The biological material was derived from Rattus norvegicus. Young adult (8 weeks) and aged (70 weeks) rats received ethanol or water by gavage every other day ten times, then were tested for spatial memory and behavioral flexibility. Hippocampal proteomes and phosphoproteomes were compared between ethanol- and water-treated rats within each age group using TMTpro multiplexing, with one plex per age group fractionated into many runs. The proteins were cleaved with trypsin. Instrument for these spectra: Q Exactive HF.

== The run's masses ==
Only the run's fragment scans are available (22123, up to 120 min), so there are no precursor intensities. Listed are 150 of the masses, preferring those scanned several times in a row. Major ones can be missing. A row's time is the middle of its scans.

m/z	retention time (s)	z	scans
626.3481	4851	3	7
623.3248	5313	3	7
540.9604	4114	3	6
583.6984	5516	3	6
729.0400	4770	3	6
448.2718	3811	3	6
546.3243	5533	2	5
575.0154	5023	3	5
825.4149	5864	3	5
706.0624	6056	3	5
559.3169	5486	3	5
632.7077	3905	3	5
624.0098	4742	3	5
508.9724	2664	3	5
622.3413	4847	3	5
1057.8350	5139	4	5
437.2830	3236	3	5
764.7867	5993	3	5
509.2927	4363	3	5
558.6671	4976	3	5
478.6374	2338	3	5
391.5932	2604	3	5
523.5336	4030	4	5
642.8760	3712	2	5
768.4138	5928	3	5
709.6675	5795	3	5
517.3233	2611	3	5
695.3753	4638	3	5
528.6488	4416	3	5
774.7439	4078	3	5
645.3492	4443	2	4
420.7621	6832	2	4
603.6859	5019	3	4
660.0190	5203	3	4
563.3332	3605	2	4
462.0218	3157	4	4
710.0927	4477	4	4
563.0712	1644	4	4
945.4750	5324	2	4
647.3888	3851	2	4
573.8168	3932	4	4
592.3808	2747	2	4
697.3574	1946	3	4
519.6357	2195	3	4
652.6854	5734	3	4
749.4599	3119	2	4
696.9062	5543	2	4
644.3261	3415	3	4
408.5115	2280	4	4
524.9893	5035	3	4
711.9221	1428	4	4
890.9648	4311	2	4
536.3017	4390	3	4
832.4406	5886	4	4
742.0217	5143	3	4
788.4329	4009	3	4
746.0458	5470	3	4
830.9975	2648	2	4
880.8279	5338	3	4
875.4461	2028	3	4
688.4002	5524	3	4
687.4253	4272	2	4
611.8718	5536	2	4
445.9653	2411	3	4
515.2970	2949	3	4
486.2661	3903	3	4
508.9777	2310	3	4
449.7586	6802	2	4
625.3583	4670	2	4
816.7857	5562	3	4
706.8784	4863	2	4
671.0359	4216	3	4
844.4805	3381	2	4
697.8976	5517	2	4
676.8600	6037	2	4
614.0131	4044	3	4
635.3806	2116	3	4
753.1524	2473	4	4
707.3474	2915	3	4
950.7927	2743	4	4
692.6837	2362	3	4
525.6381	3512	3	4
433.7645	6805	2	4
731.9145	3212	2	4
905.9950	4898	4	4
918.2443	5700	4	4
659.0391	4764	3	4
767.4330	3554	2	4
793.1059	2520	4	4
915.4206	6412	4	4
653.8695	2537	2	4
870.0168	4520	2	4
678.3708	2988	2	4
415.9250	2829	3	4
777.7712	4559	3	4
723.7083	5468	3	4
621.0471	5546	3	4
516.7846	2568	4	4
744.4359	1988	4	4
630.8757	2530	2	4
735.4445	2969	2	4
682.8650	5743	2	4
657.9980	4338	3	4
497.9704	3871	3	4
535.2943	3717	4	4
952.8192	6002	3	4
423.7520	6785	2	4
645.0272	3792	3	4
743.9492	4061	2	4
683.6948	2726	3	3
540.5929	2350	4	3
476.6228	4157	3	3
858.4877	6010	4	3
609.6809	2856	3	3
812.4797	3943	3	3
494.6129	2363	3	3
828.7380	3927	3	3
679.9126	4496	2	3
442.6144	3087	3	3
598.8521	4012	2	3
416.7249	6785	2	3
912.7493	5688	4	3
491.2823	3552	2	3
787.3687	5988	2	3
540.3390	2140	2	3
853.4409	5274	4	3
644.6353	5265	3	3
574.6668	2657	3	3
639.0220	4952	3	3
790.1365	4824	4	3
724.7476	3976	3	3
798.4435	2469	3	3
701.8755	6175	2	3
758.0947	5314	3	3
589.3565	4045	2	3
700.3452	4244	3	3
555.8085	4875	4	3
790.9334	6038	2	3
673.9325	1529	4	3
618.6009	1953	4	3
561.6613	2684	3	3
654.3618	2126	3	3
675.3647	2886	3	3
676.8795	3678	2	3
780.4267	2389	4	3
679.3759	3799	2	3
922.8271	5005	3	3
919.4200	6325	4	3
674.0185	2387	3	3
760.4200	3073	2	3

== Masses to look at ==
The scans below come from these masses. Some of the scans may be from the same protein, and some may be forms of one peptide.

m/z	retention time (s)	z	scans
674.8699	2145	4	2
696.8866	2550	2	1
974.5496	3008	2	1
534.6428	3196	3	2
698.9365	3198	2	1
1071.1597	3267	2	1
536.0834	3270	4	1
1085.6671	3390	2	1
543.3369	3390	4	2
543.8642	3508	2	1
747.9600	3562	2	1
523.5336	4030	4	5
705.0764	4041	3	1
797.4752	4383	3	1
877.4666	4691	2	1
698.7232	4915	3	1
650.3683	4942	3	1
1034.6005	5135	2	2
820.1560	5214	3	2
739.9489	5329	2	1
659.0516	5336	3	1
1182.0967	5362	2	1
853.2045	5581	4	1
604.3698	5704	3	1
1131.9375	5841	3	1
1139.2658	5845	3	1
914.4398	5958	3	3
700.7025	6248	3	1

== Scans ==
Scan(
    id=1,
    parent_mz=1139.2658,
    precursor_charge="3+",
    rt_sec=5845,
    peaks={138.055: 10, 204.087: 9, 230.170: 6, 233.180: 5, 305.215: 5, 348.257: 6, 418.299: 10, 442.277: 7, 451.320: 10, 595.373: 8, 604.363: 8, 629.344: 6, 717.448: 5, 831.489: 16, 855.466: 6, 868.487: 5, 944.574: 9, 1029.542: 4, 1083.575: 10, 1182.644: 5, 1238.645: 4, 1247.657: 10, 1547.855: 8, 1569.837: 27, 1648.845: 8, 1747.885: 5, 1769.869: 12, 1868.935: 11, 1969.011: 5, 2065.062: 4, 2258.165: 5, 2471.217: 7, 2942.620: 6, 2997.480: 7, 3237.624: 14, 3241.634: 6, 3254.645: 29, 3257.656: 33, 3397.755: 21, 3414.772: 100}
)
Fragment annotation: 451.320 y1 +K(+304.21) | 595.373 y3 +GS | 868.487 y5 +C(+57.02)L | 1238.645 y8 +NQQ | 1547.855 y11 +PVL | 1969.011 y15 | 418.299 b1 +(+304.21)-L | 604.363 b3 +GE | 717.448 b4 +L | 831.489 b5 +N | 944.574 b6 +I | 1247.657 b9 +GMD | 1769.869 b14 | 1868.935 b15 +V | 2065.062 b17 +PV | 305.215 intact tag
First choice: (+304.21)-LGELNIGMDSLGNEVPVLNQQC(+57.02)LGSK(+304.21) plus a sodium ion in place of a proton (+21.982 Da), site not determined
Confidence: 90%

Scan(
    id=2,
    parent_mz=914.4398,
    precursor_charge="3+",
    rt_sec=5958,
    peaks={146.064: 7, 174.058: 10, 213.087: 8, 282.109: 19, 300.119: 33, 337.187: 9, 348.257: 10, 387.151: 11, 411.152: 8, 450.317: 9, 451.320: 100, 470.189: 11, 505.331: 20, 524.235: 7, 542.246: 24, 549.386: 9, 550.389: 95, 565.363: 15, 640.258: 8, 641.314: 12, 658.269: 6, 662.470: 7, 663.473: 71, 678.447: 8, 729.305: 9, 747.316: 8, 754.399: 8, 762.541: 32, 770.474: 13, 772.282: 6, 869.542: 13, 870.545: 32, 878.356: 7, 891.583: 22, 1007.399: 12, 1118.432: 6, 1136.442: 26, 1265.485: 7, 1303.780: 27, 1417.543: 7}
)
Fragment annotation: 451.320 y1 +K(+304.21) | 550.389 y2 +V | 663.473 y3 +L | 762.541 y4 +V | 891.583 y5 +E | 1303.780 y9 | 174.058 b1 +(+42.01)-M | 772.282 b7-H2O | 146.064 a1 | 213.087 internal PD | 282.109 internal PSD-H2O | 300.119 internal PSD | 387.151 internal PSDS | 542.246 internal PDSLE | 641.314 internal PDSLEV
First choice: (+42.01)-MEPSDSTSTAMEEPDSLEVLVK(+304.21)
Confidence: 90%

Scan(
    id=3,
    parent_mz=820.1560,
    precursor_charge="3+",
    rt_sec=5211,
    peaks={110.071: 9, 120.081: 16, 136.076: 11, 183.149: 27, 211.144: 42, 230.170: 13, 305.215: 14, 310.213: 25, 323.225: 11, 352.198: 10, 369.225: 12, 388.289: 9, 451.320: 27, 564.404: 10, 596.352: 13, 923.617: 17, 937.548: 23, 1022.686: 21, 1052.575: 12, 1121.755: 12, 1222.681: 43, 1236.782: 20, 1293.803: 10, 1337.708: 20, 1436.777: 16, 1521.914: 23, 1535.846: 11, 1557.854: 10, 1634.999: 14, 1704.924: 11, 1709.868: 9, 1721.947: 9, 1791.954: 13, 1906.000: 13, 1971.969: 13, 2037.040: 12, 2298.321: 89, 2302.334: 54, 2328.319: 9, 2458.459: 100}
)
Fragment annotation: 369.225 y3 +PPR | 937.548 y8 | 1052.575 y9 +D | 1222.681 y11 +GI | 1337.708 y12 +N(+0.98) | 1436.777 y13 +V | 1535.846 y14 +V | 1721.947 y16 +SV | 923.617 b3 +(+304.21)-K(+304.21)SV | 1022.686 b4 +V | 1121.755 b5 +V | 1236.782 b6 +N(+0.98) | 1293.803 b7 +G | 1521.914 b9 +ID | 1634.999 b10 +L | 352.198 y3-NH3 | 1704.924 y16-NH3 | 2458.459 parent | 305.215 intact tag
First choice: (+304.21)-K(+304.21)SVVVN(+0.98)GIDLLENVPPR
Confidence: 99%

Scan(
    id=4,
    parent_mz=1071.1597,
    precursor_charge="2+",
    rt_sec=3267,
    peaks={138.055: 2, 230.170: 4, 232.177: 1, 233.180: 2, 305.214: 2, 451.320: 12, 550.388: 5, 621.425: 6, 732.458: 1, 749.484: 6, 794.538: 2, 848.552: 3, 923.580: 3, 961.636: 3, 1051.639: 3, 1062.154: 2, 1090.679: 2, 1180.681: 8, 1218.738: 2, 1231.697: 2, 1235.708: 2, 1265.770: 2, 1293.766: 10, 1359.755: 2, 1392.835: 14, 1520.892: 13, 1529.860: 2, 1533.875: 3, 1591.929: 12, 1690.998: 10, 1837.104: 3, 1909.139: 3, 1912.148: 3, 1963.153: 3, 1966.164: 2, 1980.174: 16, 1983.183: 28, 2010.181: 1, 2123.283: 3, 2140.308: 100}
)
Fragment annotation: 451.320 y1 +K(+304.21) | 550.388 y2 +V | 621.425 y3 +A | 749.484 y4 +Q | 848.552 y5 +V | 961.636 y6 +L | 1090.679 y7 +E | 1218.738 y8 +Q | 794.538 b2 +(+304.21)-GK(+304.21) | 923.580 b3 +E | 1051.639 b4 +Q | 1180.681 b5 +E | 1293.766 b6 +L | 1392.835 b7 +V | 1520.892 b8 +Q | 1591.929 b9 +A | 1690.998 b10 +V | 732.458 y4-NH3 | 1265.770 a6 | 1062.154 parent-H2O 2+ | 305.214 intact tag
First choice: (+304.21)-GK(+304.21)EQELVQAVK(+304.21)
Confidence: 99%

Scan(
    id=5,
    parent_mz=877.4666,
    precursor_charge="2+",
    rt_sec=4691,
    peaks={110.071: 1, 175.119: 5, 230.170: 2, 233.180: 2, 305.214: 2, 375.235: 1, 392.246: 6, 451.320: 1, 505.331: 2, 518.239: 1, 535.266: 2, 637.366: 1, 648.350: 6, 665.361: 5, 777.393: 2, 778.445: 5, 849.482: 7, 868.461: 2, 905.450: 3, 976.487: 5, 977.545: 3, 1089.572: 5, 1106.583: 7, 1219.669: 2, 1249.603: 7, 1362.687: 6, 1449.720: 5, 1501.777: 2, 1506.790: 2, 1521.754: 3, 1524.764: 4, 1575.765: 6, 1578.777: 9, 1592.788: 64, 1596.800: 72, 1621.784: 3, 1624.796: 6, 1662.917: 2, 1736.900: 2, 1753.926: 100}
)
Fragment annotation: 175.119 y1 +R | 375.235 y3 +SL | 535.266 y4 +C(+57.02) | 648.350 y5 +I | 777.393 y6 +E | 905.450 y7 +Q | 976.487 y8 +A | 1089.572 y9 +L | 1249.603 y10 +C(+57.02) | 1362.687 y11 +L | 392.246 b1 +(+304.21)-S | 505.331 b2 +L | 665.361 b3 +C(+57.02) | 778.445 b4 +L | 849.482 b5 +A | 977.545 b6 +Q | 1106.583 b7 +E | 1219.669 b8 +I | 518.239 y4-NH3 | 637.366 a3 | 868.461 parent-H2O 2+ | 1753.926 parent | 305.214 intact tag
First choice: (+304.21)-SLC(+57.02)LAQEIC(+57.02)SLR
Confidence: 99%

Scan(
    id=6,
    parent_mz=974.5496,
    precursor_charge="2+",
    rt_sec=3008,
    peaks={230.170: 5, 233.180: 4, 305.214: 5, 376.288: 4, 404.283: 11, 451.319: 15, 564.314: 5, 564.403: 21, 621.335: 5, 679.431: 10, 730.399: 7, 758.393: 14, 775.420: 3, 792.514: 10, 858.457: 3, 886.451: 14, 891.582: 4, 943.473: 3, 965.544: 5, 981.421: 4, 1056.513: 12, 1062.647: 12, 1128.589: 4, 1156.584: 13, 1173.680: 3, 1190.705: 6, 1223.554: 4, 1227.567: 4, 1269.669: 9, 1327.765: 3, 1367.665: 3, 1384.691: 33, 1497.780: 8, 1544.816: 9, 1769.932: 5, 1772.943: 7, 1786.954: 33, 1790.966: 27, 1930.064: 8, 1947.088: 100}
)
Fragment annotation: 451.319 y1 +K(+304.21) | 564.403 y2 +I | 679.431 y3 +D | 792.514 y4 +L | 891.582 y5 +V | 1062.647 y7 +GN | 1190.705 y8 +Q | 1327.765 y9 +H | 1544.816 y11 +C(+57.02)G | 404.283 b1 +(+304.21)-V | 564.314 b2 +C(+57.02) | 621.335 b3 +G | 758.393 b4 +H | 886.451 b5 +Q | 943.473 b6 +G | 1156.584 b8 +NV | 1269.669 b9 +L | 1384.691 b10 +D | 1497.780 b11 +I | 1173.680 y8-NH3 | 1367.665 b10-NH3 | 376.288 a1 | 730.399 a4 | 858.457 a5 | 1128.589 a8 | 965.544 parent-H2O 2+ | 305.214 intact tag
First choice: (+304.21)-VC(+57.02)GHQGNVLDIK(+304.21)
Confidence: 99%

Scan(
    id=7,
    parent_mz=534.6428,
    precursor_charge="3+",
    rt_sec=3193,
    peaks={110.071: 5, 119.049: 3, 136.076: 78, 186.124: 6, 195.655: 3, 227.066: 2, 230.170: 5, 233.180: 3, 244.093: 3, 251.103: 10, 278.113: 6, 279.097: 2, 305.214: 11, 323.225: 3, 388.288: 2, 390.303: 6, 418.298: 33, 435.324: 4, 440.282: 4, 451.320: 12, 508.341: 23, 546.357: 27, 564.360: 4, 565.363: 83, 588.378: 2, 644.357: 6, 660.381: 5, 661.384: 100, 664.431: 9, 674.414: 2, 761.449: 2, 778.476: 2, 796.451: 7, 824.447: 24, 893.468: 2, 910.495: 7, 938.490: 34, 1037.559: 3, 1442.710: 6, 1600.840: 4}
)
Fragment annotation: 451.320 y1 +K(+304.21) | 508.341 y2 +G | 565.363 y3 +G | 664.431 y4 +V | 778.476 y5 +N | 418.298 b1 +(+304.21)-L | 546.357 b2 +Q | 661.384 b3 +D | 824.447 b4 +Y | 938.490 b5 +N | 1037.559 b6 +V | 761.449 y5-NH3 | 644.357 b3-NH3 | 390.303 a1 | 796.451 a4 | 910.495 a5 | 244.093 internal QD | 251.103 internal DY-CO | 278.113 internal YN | 279.097 internal DY | 136.076 Y immonium | 305.214 intact tag
First choice: (+304.21)-LQDYNVGGK(+304.21)
Confidence: 99%

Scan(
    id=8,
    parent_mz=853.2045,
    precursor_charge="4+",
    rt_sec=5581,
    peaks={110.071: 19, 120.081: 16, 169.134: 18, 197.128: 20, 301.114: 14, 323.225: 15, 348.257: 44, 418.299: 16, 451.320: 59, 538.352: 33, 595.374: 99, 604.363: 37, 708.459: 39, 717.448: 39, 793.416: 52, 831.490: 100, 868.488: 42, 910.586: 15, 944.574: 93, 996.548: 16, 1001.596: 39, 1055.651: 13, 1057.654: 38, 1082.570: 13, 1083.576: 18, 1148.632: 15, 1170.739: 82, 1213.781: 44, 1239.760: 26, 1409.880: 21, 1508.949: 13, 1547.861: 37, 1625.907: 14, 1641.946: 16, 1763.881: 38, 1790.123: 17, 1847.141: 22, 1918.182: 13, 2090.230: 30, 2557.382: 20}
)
Compared with scan 1, the neutral mass is about 5.99 Da lighter. Recurring here: scan 1's b3, b4, b5, b6, y1, y3, y5 and y11. Moved by the same mass: that scan's b14 to 1763.881.
Fragment annotation: 451.320 y1 +K(+304.21) | 538.352 y2 +S | 595.374 y3 +G | 708.459 y4 +L | 868.488 y5 +C(+57.02) | 996.548 y6 +Q | 1547.861 y11 | 418.299 b1 +(+304.21)-L | 604.363 b3 +GE | 717.448 b4 +L | 831.490 b5 +N | 944.574 b6 +I | 1001.596 b7 +G | 1148.632 b8 +M(+15.99) | 1763.881 b14 | 169.134 internal VP-CO | 197.128 internal VP | 301.114 internal GNE
First choice: (+304.21)-LGELNIGM(+15.99)DSLGNEVPVLNQQC(+57.02)LGSK(+304.21)
Confidence: 99%

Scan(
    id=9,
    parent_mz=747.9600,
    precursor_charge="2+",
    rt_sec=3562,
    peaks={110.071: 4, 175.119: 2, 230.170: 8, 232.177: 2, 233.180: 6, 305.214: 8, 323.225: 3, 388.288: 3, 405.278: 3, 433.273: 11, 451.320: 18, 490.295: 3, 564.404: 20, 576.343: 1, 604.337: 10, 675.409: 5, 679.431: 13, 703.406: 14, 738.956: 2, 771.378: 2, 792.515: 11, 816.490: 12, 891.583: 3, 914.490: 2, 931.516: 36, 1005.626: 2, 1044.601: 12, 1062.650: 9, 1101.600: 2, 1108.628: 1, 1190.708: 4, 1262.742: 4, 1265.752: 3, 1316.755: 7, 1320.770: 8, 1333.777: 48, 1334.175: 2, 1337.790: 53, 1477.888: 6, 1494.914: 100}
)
Against scan 6, the neutral mass is about 453.18 Da lighter. Shared peaks include scan 6's y1, y2, y3, y4, y5 and y7. Moved by the same mass: scan 6's b5 to 433.273 (b1 here), b6 to 490.295 (b2 here), b8 to 703.406 (b4 here), b9 to 816.490 (b5 here), b10 to 931.516 (b6 here).
Fragment annotation: 451.320 y1 +K(+304.21) | 564.404 y2 +I | 679.431 y3 +D | 792.515 y4 +L | 891.583 y5 +V | 1005.626 y6 +N | 1062.650 y7 +G | 433.273 b1 +(+304.21)-Q | 490.295 b2 +G | 604.337 b3 +N | 703.406 b4 +V | 816.490 b5 +L | 931.516 b6 +D | 1044.601 b7 +I | 914.490 b6-NH3 | 405.278 a1 | 576.343 a3 | 675.409 a4 | 738.956 parent-H2O 2+ | 1494.914 parent | 305.214 intact tag
First choice: (+304.21)-QGNVLDIK(+304.21)
Confidence: 99%

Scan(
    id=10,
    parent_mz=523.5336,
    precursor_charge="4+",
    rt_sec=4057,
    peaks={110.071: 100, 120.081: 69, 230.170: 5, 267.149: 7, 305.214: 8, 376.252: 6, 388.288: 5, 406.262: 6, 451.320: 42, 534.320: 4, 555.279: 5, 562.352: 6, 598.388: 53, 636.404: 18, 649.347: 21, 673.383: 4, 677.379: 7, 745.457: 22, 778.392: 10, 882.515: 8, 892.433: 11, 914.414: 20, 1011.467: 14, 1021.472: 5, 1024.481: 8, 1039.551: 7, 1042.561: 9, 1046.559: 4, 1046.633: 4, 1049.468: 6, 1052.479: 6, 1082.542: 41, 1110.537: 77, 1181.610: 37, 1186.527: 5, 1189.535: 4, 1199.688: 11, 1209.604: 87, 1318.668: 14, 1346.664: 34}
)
Fragment annotation: none made
First choice: no peptide assigned

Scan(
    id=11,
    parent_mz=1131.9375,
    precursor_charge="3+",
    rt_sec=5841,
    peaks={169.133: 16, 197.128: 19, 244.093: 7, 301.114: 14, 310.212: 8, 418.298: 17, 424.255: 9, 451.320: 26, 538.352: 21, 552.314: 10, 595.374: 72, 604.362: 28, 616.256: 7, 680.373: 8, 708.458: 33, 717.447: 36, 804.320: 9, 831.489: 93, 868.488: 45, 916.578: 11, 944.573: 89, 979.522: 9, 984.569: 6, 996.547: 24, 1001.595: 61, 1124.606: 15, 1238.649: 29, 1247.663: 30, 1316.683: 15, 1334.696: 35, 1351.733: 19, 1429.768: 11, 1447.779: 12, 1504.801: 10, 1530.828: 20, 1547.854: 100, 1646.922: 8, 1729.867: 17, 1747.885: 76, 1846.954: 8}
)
Relative to scan 8, the neutral mass is about 16.00 Da lighter. Shared peaks include that scan's b7, y1, y2, y3, y4, y5, y6 and y11. Shifted by that mass: that scan's b14 to 1747.885.
Fragment annotation: 451.320 y1 +K(+304.21) | 538.352 y2 +S | 595.374 y3 +G | 708.458 y4 +L | 868.488 y5 +C(+57.02) | 996.547 y6 +Q | 1124.606 y7 +Q | 1238.649 y8 +N | 1351.733 y9 +L | 1547.854 y11 +PV | 1646.922 y12 +V | 418.298 b1 +(+304.21)-L | 604.362 b3 +GE | 717.447 b4 +L | 831.489 b5 +N | 944.573 b6 +I | 1001.595 b7 +G | 1247.663 b9 +MD | 1334.696 b10 +S | 1447.779 b11 +L | 1504.801 b12 +G | 1747.885 b14 +NE | 1846.954 b15 +V | 979.522 y6-NH3 | 1530.828 y11-NH3 | 984.569 b7-NH3 | 1316.683 b10-H2O | 1429.768 b11-H2O | 1729.867 b14-H2O | 916.578 a6 | 169.133 internal VP-CO | 197.128 internal VP | 244.093 internal NE | 301.114 internal GNE | 310.212 internal PVL | 424.255 internal PVLN | 552.314 internal PVLNQ | 680.373 internal PVLNQQ
First choice: (+304.21)-LGELNIGMDSLGNEVPVLNQQC(+57.02)LGSK(+304.21)
Confidence: 99%

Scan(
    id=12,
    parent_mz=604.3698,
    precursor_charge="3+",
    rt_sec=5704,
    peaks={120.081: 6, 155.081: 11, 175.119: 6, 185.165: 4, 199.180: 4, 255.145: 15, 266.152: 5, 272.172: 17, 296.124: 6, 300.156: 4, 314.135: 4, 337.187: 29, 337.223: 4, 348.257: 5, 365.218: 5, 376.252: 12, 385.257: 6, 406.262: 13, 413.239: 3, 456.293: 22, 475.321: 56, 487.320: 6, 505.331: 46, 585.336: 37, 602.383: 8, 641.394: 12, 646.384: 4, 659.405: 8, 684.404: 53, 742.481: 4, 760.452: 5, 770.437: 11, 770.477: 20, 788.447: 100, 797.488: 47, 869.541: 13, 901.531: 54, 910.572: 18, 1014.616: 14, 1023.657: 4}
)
Fragment annotation: 175.119 y1 +R | 272.172 y2 +P | 385.257 y3 +I | 456.293 y4 +A | 585.336 y5 +E | 684.404 y6 +V | 797.488 y7 +L | 910.572 y8 +L | 1023.657 y9 +L | 376.252 b1 +(+304.21)-A | 475.321 b2 +V | 659.405 b4 +PS | 788.447 b5 +E | 901.531 b6 +L | 1014.616 b7 +L | 255.145 y2-NH3 | 641.394 b4-H2O | 770.437 b5-H2O | 348.257 a1 | 760.452 a5 | 296.124 internal PSE-H2O | 300.156 internal VEA | 314.135 internal PSE | 413.239 internal LVEA
First choice: (+304.21)-AVPSELLLVEAIPR
Confidence: 99%

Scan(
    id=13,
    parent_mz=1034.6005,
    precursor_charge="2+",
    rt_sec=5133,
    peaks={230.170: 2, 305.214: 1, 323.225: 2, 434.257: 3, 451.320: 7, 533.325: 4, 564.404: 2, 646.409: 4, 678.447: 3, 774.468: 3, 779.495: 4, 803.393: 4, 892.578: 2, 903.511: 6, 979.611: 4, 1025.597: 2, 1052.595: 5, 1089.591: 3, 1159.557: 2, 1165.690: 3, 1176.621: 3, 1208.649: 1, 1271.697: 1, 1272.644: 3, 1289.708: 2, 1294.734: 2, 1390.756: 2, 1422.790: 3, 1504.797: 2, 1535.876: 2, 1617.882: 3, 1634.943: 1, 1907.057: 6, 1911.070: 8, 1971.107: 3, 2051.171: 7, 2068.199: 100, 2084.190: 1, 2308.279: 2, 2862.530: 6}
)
Fragment annotation: 451.320 y1 +K(+304.21) | 564.404 y2 +I | 678.447 y3 +N | 779.495 y4 +T | 892.578 y5 +L | 979.611 y6 +S | 1165.690 y7 +W | 1294.734 y8 +E | 1422.790 y9 +Q | 1535.876 y10 +I | 1634.943 y11 +V | 434.257 b1 +(+304.21)-E | 533.325 b2 +V | 646.409 b3 +I | 774.468 b4 +Q | 903.511 b5 +E | 1089.591 b6 +W | 1176.621 b7 +S | 1289.708 b8 +L | 1390.756 b9 +T | 1504.797 b10 +N | 1617.882 b11 +I | 1271.697 b8-H2O | 1025.597 parent-H2O 2+ | 2068.199 parent | 305.214 intact tag
First choice: (+304.21)-EVIQEWSLTNIK(+304.21)
Confidence: 99%

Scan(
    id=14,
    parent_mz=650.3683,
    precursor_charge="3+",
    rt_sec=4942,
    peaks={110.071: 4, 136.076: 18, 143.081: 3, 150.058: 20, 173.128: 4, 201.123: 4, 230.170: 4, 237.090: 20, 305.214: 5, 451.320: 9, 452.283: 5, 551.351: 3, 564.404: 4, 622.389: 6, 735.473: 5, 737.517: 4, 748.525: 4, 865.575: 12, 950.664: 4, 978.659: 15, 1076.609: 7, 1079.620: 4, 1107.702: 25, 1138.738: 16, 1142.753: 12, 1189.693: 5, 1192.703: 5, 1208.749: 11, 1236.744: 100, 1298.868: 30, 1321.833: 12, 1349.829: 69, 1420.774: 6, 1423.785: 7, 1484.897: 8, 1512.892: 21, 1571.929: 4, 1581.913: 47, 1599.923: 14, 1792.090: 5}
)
Fragment annotation: 150.058 y1 +M | 237.090 y2 +S | 737.517 b1 +(+304.21)-K(+304.21) | 865.575 b2 +Q | 978.659 b3 +I | 1107.702 b4 +E | 1236.744 b5 +E | 1349.829 b6 +L | 1512.892 b7 +Y | 1599.923 b8 +S | 1581.913 b8-H2O | 950.664 a3 | 1208.749 a5 | 1321.833 a6 | 1484.897 a7 | 1571.929 a8 | 173.128 internal SI-CO | 201.123 internal SI | 136.076 Y immonium | 305.214 intact tag
First choice: (+304.21)-K(+304.21)QIEELYSISM
Confidence: 99%

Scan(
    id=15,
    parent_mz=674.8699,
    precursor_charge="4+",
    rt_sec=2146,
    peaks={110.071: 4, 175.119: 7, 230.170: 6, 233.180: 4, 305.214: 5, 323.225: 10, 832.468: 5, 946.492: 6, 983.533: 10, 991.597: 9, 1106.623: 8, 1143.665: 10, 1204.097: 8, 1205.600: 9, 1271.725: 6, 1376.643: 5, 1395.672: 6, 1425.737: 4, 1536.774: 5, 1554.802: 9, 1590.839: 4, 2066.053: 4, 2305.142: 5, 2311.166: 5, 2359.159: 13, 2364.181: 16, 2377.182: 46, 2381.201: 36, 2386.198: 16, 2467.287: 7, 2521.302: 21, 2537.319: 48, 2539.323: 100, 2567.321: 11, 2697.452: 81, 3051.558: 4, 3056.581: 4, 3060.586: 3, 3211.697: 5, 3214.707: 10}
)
Fragment annotation: 175.119 y1 +R | 991.597 y6 | 1106.623 y7 +D | 1425.737 y10 +FGD | 1143.665 b4 | 1271.725 b5 +Q | 1590.839 b8 +FGD | 1536.774 y11-NH3 | 305.214 intact tag
First choice: (+304.21)-K(+304.21)QYDQFGDDK(+304.21)NQAAR
Confidence: 90%

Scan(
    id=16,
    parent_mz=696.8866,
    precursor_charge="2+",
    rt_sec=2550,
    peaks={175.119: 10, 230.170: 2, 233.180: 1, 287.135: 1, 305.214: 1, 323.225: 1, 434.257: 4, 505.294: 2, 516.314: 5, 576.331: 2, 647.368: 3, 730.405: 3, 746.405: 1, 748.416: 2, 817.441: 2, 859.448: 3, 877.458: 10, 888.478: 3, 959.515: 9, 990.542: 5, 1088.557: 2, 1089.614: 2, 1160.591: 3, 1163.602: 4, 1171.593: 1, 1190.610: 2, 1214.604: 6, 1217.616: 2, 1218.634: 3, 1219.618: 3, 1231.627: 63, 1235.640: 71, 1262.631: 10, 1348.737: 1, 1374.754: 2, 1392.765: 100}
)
Fragment annotation: 175.119 y1 +R | 516.314 y4 +IVE | 746.405 y6 +TE | 817.441 y7 +A | 888.478 y8 +A | 959.515 y9 +A | 434.257 b1 +(+304.21)-E | 505.294 b2 +A | 576.331 b3 +A | 647.368 b4 +A | 748.416 b5 +T | 877.458 b6 +E | 990.542 b7 +I | 1089.614 b8 +V | 287.135 y2-NH3 | 730.405 b5-H2O | 859.448 b6-H2O | 1392.765 parent | 305.214 intact tag
First choice: (+304.21)-EAAATEIVER
Confidence: 99%

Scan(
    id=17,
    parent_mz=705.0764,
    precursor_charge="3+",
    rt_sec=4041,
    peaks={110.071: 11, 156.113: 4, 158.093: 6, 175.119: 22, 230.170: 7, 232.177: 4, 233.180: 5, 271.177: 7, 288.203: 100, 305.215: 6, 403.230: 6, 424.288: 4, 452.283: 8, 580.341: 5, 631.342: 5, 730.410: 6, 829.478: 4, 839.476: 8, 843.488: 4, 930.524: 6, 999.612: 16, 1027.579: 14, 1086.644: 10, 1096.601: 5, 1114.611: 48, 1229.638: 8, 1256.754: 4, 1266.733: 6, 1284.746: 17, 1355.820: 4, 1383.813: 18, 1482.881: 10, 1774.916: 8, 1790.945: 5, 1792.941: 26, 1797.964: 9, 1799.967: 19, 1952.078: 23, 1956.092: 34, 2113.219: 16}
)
Fragment annotation: 175.119 y1 +R | 288.203 y2 +L | 403.230 y3 +D | 631.342 y5 +VE | 730.410 y6 +V | 829.478 y7 +V | 930.524 y8 +T | 1027.579 y9 +P | 1114.611 y10 +S | 1229.638 y11 +D | 452.283 b1 +(+304.21)-F | 999.612 b3 +K(+304.21)D | 1086.644 b4 +S | 1284.746 b6 +PT | 1383.813 b7 +V | 1482.881 b8 +V | 158.093 y1-NH3 | 271.177 y2-NH3 | 1096.601 y10-H2O | 1266.733 b6-H2O | 424.288 a1 | 1256.754 a6 | 1355.820 a7 | 2113.219 parent | 305.215 intact tag
First choice: (+304.21)-FK(+304.21)DSPTVVVEDLR
Confidence: 99%

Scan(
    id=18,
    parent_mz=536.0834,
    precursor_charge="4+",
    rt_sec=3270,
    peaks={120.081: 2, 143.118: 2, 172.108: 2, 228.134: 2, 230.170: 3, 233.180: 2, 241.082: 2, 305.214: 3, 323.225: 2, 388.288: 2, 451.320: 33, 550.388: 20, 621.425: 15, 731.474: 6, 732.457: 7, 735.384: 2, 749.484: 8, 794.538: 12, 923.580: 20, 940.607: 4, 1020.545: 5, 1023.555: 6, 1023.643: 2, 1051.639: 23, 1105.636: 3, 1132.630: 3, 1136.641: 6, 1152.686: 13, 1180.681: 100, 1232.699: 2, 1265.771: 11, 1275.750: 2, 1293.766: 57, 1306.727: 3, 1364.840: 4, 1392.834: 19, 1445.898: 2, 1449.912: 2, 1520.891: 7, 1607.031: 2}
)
Same neutral mass as scan 4, in a different charge state and at about the same time. The peaks in common include that scan's b5, b6, b7, b8, y1, y2, y3 and y4.
Fragment annotation: 451.320 y1 +K(+304.21) | 550.388 y2 +V | 621.425 y3 +A | 749.484 y4 +Q | 794.538 b2 +(+304.21)-GK(+304.21) | 923.580 b3 +E | 1051.639 b4 +Q | 1180.681 b5 +E | 1293.766 b6 +L | 1392.834 b7 +V | 1520.891 b8 +Q | 731.474 y4-H2O | 732.457 y4-NH3 | 1275.750 b6-H2O | 1023.643 a4 | 1152.686 a5 | 1265.771 a6 | 1364.840 a7 | 228.134 internal VQ | 305.214 intact tag
First choice: (+304.21)-GK(+304.21)EQELVQAVK(+304.21)
Confidence: 99%

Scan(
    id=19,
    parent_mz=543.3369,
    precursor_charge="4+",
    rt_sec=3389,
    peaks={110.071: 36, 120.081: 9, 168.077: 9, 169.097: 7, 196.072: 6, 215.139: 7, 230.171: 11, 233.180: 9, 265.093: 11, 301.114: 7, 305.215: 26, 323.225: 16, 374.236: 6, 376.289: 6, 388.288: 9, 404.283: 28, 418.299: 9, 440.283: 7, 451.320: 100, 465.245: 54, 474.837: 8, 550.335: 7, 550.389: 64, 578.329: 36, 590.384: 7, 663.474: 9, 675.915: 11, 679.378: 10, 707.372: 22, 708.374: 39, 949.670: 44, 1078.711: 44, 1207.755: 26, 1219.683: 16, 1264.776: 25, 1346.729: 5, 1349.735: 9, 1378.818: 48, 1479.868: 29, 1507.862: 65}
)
Fragment annotation: 451.320 y1 +K(+304.21) | 550.389 y2 +V | 663.474 y3 +L | 404.283 b1 +(+304.21)-V | 949.670 b3 +LK(+304.21) | 1078.711 b4 +E | 1207.755 b5 +E | 1264.776 b6 +G | 1378.818 b7 +N | 1507.862 b8 +E | 376.289 a1 | 1479.868 a8 | 301.114 internal EGN | 305.215 intact tag
First choice: (+304.21)-VLK(+304.21)EEGNELVK(+304.21)
Confidence: 99%

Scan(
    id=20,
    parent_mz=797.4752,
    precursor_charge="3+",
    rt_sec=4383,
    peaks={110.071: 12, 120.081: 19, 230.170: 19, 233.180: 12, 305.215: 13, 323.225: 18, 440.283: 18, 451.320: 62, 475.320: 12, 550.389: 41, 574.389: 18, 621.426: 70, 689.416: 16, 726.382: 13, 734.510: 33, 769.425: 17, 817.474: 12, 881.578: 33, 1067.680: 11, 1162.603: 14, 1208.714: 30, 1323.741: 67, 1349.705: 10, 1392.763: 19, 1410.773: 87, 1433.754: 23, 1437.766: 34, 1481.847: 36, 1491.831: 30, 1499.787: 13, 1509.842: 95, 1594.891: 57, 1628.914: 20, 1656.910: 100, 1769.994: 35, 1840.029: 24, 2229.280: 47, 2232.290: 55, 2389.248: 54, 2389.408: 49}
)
Fragment annotation: 451.320 y1 +K(+304.21) | 550.389 y2 +V | 621.426 y3 +A | 734.510 y4 +I | 881.578 y5 +F | 1067.680 y7 +SV | 1208.714 b6 | 1323.741 b7 +D | 1410.773 b8 +S | 1509.842 b9 +V | 1656.910 b10 +F | 1769.994 b11 +I | 1392.763 b8-H2O | 1491.831 b9-H2O | 1481.847 a9 | 1628.914 a10 | 120.081 F immonium | 305.215 intact tag
First choice: (+304.21)-K(+304.21)EGGLDDSVFIAVK(+304.21)
Confidence: 99%

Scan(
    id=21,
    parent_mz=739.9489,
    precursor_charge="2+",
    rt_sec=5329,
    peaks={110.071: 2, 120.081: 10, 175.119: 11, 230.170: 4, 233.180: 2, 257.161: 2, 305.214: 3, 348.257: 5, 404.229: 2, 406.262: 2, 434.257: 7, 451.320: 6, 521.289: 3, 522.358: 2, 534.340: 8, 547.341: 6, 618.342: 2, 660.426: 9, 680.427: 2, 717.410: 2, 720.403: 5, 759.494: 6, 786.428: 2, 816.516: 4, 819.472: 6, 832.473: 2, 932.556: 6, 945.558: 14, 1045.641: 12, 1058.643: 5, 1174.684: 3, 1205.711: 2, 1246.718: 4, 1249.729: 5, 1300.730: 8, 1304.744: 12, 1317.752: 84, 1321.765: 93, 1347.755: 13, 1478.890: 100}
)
Fragment annotation: 175.119 y1 +R | 534.340 y4 +IFV | 720.403 y6 +GE | 819.472 y7 +V | 932.556 y8 +I | 1045.641 y9 +L | 434.257 b1 +(+304.21)-E | 547.341 b2 +L | 660.426 b3 +I | 759.494 b4 +V | 816.516 b5 +G | 945.558 b6 +E | 1058.643 b7 +I | 1205.711 b8 +F | 257.161 y2-NH3 | 404.229 y3-NH3 | 406.262 a1 | 1478.890 parent | 120.081 F immonium | 305.214 intact tag
First choice: (+304.21)-ELIVGEIFVR
Confidence: 99%

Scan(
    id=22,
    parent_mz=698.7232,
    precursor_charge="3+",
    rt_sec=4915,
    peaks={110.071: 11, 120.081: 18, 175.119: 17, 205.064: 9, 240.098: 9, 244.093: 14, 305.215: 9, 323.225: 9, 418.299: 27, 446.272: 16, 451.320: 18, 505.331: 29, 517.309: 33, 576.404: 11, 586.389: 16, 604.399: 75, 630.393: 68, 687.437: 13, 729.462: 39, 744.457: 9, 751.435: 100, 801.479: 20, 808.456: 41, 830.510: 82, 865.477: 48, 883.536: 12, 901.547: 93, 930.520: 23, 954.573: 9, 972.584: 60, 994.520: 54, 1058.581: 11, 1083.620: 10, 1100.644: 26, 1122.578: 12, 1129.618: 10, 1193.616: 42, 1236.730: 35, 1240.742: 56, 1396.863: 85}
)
Fragment annotation: 175.119 y1 +R | 446.272 y4 +TVA | 517.309 y5 +A | 630.393 y6 +L | 729.462 y7 +V | 830.510 y8 +T | 901.547 y9 +A | 972.584 y10 +A | 1100.644 y11 +Q | 418.299 b1 +(+304.21)-I | 505.331 b2 +S | 604.399 b3 +V | 751.435 b4 +M(+15.99) | 808.456 b5 +G | 865.477 b6 +G | 994.520 b7 +E | 1122.578 b8 +Q | 1193.616 b9 +A | 883.536 y9-H2O | 954.573 y10-H2O | 1083.620 y11-NH3 | 586.389 b3-H2O | 687.437 b4-CH4SO | 744.457 b5-CH4SO | 801.479 b6-CH4SO | 930.520 b7-CH4SO | 1058.581 b8-CH4SO | 1129.618 b9-CH4SO | 576.404 a3 | 205.064 internal M(+15.99)G | 244.093 internal GGE | 305.215 intact tag
First choice: (+304.21)-ISVM(+15.99)GGEQAATVLATVAR
Confidence: 99%

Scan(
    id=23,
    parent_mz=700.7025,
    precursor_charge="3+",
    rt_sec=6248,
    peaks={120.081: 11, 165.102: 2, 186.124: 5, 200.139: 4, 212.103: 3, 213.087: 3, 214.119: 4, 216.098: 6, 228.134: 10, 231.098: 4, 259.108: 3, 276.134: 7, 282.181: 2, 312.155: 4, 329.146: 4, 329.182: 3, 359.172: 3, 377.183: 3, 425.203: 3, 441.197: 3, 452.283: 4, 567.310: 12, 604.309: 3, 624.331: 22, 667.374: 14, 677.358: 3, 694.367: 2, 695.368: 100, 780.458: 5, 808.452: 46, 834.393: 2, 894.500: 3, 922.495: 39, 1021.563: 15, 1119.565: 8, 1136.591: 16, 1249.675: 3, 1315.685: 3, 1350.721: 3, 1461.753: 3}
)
Fragment annotation: none made
First choice: none found

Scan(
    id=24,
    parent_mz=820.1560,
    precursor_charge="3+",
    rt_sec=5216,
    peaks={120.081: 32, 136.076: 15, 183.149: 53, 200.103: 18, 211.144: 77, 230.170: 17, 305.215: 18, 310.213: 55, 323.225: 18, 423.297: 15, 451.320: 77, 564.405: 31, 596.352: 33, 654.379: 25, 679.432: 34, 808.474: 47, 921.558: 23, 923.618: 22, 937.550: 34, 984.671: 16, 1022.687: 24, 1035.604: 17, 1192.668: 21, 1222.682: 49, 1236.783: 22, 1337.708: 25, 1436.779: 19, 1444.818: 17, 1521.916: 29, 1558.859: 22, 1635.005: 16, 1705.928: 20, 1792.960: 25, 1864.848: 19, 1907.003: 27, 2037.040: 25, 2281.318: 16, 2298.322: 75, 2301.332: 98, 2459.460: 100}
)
The same precursor as scan 3 and at about the same time. The peaks in common include scan 3's b4, b6, b9, b10, y8, y11, y12 and y13.
Fragment annotation: 937.550 y8 | 1222.682 y11 +GID | 1337.708 y12 +N(+0.98) | 1436.779 y13 +V | 923.618 b3 +(+304.21)-K(+304.21)SV | 1022.687 b4 +V | 1236.783 b6 +VN(+0.98) | 1521.916 b9 +GID | 1635.005 b10 +L | 305.215 intact tag
First choice: (+304.21)-K(+304.21)SVVVN(+0.98)GIDLLENVPPR
Confidence: 85%

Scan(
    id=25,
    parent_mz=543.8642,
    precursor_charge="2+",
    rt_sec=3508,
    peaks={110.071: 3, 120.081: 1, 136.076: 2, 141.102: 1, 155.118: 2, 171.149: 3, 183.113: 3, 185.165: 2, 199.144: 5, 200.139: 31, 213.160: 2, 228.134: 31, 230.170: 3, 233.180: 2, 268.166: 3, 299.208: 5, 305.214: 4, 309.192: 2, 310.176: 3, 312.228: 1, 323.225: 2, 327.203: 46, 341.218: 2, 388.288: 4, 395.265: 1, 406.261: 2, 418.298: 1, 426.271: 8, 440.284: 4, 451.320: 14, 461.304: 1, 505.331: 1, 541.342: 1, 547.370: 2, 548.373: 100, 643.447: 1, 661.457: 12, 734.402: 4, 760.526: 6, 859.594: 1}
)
Fragment annotation: none made
First choice: no peptide assigned

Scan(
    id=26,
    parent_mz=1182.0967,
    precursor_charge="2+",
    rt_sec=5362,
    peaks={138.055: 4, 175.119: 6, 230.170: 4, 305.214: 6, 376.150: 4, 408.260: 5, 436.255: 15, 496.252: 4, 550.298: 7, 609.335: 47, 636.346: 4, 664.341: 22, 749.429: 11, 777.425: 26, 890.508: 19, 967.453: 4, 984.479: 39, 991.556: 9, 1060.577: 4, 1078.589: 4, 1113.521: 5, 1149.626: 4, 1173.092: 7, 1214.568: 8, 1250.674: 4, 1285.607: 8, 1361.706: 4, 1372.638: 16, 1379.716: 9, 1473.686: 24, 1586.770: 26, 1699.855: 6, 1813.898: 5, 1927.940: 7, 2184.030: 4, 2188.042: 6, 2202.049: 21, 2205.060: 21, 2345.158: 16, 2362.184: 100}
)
Fragment annotation: 175.119 y1 +R | 496.252 y4 +SFS | 609.335 y5 +L | 984.479 y8 +PYD | 1113.521 y9 +E | 1214.568 y10 +T | 1285.607 y11 +A | 1372.638 y12 +S | 1473.686 y13 +T | 1586.770 y14 +L | 1699.855 y15 +I | 1813.898 y16 +N | 1927.940 y17 +N | 436.255 b1 +(+304.21)-M | 550.298 b2 +N | 664.341 b3 +N | 777.425 b4 +I | 890.508 b5 +L | 991.556 b6 +T | 1078.589 b7 +S | 1149.626 b8 +A | 1250.674 b9 +T | 1379.716 b10 +E | 967.453 y8-NH3 | 1060.577 b7-H2O | 1361.706 b10-H2O | 408.260 a1 | 636.346 a3 | 749.429 a4 | 1173.092 parent-H2O 2+ | 376.150 internal PYD | 305.214 intact tag
First choice: (+304.21)-MNNILTSATEPYDLSFSR
Confidence: 99%

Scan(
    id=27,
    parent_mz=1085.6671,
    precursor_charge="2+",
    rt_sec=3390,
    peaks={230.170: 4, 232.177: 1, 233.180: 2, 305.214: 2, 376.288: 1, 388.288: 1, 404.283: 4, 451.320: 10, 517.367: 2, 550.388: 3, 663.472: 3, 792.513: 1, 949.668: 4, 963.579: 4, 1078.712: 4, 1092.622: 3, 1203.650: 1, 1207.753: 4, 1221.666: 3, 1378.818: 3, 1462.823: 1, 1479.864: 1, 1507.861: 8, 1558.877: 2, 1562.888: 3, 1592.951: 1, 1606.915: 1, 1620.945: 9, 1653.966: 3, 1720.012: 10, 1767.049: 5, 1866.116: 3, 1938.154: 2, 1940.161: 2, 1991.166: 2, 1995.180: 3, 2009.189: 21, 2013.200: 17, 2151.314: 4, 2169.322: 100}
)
The same neutral mass as scan 19, at another charge and at about the same time. Recurring here: scan 19's b3, b4, b5, b7, b8, y1, y2 and y3.
Fragment annotation: 451.320 y1 +K(+304.21) | 550.388 y2 +V | 663.472 y3 +L | 792.513 y4 +E | 963.579 y6 +GN | 1092.622 y7 +E | 1221.666 y8 +E | 1653.966 y9 +K(+304.21) | 1767.049 y10 +L | 404.283 b1 +(+304.21)-V | 517.367 b2 +L | 949.668 b3 +K(+304.21) | 1078.712 b4 +E | 1207.753 b5 +E | 1378.818 b7 +GN | 1507.861 b8 +E | 1620.945 b9 +L | 1720.012 b10 +V | 1203.650 y8-H2O | 376.288 a1 | 1479.864 a8 | 1592.951 a9 | 305.214 intact tag
First choice: (+304.21)-VLK(+304.21)EEGNELVK(+304.21)
Confidence: 99%

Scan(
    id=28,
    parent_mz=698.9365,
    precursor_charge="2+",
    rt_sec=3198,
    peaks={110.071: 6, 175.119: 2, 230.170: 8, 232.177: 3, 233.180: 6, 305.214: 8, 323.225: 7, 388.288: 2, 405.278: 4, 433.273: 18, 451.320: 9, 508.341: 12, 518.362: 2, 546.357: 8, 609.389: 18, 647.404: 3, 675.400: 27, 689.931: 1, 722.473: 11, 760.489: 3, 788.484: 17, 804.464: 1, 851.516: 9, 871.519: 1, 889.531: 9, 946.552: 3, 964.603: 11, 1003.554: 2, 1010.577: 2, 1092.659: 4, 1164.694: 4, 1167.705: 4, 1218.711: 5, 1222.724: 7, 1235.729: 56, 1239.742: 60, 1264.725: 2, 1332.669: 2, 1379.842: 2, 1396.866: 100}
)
Fragment annotation: 451.320 y1 +K(+304.21) | 508.341 y2 +G | 609.389 y3 +T | 722.473 y4 +I | 851.516 y5 +E | 964.603 y6 +L | 433.273 b1 +(+304.21)-Q | 546.357 b2 +L | 675.400 b3 +E | 788.484 b4 +I | 889.531 b5 +T | 946.552 b6 +G | 871.519 b5-H2O | 405.278 a1 | 518.362 a2 | 647.404 a3 | 760.489 a4 | 689.931 parent-H2O 2+ | 1396.866 parent | 305.214 intact tag
First choice: (+304.21)-QLEITGK(+304.21)
Confidence: 99%

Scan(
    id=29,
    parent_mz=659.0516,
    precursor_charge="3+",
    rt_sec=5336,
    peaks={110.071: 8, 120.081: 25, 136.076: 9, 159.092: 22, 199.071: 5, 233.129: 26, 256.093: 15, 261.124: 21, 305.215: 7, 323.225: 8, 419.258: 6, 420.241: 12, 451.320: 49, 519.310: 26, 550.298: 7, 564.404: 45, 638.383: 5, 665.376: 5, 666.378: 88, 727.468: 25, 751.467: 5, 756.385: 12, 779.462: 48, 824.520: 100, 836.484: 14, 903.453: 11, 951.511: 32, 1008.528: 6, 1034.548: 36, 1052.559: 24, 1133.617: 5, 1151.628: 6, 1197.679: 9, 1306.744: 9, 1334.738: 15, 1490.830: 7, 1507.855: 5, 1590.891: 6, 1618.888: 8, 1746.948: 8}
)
Fragment annotation: 451.320 y1 +K(+304.21) | 564.404 y2 +I | 727.468 y3 +Y | 824.520 y4 +P | 420.241 b1 +(+304.21)-D | 519.310 b2 +V | 666.378 b3 +F | 779.462 b4 +L | 836.484 b5 +G | 951.511 b6 +D | 1052.559 b7 +T | 1151.628 b8 +V | 1034.548 b7-H2O | 1133.617 b8-H2O | 638.383 a3 | 751.467 a4 | 233.129 internal PY-CO | 261.124 internal PY | 120.081 F immonium | 136.076 Y immonium | 305.215 intact tag
First choice: (+304.21)-DVFLGDTVPYIK(+304.21)
Confidence: 99%

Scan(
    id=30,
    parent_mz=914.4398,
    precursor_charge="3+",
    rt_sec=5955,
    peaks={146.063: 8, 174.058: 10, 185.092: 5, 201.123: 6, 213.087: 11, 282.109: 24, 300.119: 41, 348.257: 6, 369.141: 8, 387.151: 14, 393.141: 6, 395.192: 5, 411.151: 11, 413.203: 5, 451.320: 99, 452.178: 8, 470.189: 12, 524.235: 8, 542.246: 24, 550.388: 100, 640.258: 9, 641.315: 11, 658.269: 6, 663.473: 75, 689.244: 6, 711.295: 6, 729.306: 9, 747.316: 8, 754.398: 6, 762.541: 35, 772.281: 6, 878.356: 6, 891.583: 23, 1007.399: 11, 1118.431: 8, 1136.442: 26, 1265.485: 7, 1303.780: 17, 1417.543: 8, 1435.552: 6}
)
The same precursor as scan 2 and at about the same time. Recurring here: that scan's b1, y1, y2, y3, y4, y5 and y9.
Fragment annotation: 451.320 y1 +K(+304.21) | 550.388 y2 +V | 663.473 y3 +L | 762.541 y4 +V | 891.583 y5 +E | 1303.780 y9 | 174.058 b1 +(+42.01)-M | 689.244 b6 | 772.281 b7-H2O | 146.063 a1 | 185.092 internal PS | 201.123 internal SL | 213.087 internal PD | 282.109 internal PSD-H2O | 300.119 internal PSD | 387.151 internal PSDS | 413.203 internal PDSL | 542.246 internal PDSLE | 641.315 internal PDSLEV
First choice: (+42.01)-MEPSDSTSTAMEEPDSLEVLVK(+304.21)
Confidence: 90%

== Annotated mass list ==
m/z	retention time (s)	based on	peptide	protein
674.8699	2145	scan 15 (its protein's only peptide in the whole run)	(+304.21)-K(+304.21)QYDQFGDDK(+304.21)NQAAR	Dnajb12 (rests on one peptide)
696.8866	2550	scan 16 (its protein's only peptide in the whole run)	(+304.21)-EAAATEIVER	Pars2 (rests on one peptide)
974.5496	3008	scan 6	(+304.21)-VC(+57.02)GHQGNVLDIK(+304.21)	Coro2b
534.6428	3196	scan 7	(+304.21)-LQDYNVGGK(+304.21)	Bag6
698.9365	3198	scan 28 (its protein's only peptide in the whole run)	(+304.21)-QLEITGK(+304.21)	Stx3 (rests on one peptide)
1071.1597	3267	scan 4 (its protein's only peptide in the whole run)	(+304.21)-GK(+304.21)EQELVQAVK(+304.21)	Caskin1 (rests on one peptide)
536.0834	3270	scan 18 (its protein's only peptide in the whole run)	(+304.21)-GK(+304.21)EQELVQAVK(+304.21)	Caskin1 (rests on one peptide)
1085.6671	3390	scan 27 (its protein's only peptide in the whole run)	(+304.21)-VLK(+304.21)EEGNELVK(+304.21)	Tomm34 (rests on one peptide)
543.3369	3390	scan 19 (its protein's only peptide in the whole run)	(+304.21)-VLK(+304.21)EEGNELVK(+304.21)	Tomm34 (rests on one peptide)
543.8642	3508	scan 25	unassigned	-
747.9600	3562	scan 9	(+304.21)-QGNVLDIK(+304.21)	Coro2b
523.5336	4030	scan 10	unassigned	-
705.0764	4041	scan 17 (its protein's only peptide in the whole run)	(+304.21)-FK(+304.21)DSPTVVVEDLR	Acap2 (rests on one peptide)
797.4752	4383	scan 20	(+304.21)-K(+304.21)EGGLDDSVFIAVK(+304.21)	Pdzd8
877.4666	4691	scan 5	(+304.21)-SLC(+57.02)LAQEIC(+57.02)SLR	Acsf3
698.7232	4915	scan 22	(+304.21)-ISVM(+15.99)GGEQAATVLATVAR	Mccc2
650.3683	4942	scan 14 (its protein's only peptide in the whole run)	(+304.21)-K(+304.21)QIEELYSISM	Acsl6 (rests on one peptide)
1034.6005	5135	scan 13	(+304.21)-EVIQEWSLTNIK(+304.21)	Tln1
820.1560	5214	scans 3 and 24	(+304.21)-K(+304.21)SVVVN(+0.98)GIDLLENVPPR	Coro2b
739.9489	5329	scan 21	(+304.21)-ELIVGEIFVR	Dnajc13
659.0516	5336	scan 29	(+304.21)-DVFLGDTVPYIK(+304.21)	Pdzd8
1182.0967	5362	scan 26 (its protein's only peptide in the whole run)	(+304.21)-MNNILTSATEPYDLSFSR	Shisa6 (rests on one peptide)
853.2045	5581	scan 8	(+304.21)-LGELNIGM(+15.99)DSLGNEVPVLNQQC(+57.02)LGSK(+304.21)	Wdr47
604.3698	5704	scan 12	(+304.21)-AVPSELLLVEAIPR	Acsf3
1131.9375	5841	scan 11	(+304.21)-LGELNIGMDSLGNEVPVLNQQC(+57.02)LGSK(+304.21)	Wdr47
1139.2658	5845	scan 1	(+304.21)-LGELNIGMDSLGNEVPVLNQQC(+57.02)LGSK(+304.21) with a sodium ion in place of a proton (+21.982 Da); the site is not settled	Wdr47
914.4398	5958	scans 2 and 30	(+42.01)-MEPSDSTSTAMEEPDSLEVLVK(+304.21)	Bag6
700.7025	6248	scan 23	unassigned	-

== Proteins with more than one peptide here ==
- Scans 2, 7 and 30: 2 peptides of Large proline-rich protein BAG6 (Bag6, Q6MG49). These scans cover residues 1-22 and 72-80 of its 1146 residues.
- Scans 3, 6, 9 and 24: 3 peptides of Coronin (Coro2b, F1LMV9). These scans cover residues 83-94 and 417-433 of its 480 residues.
- Scans 5 and 12: 2 peptides of Acyl-CoA synthetase family member 3 (Acsf3, D3ZUX7). These scans cover residues 158-169 and 626-639 of its 666 residues.
- Scans 20 and 29: 2 peptides of PDZ domain-containing protein 8 (Pdzd8, D3ZXY2). These scans cover residues 146-157 and 1002-1015 of its 1152 residues.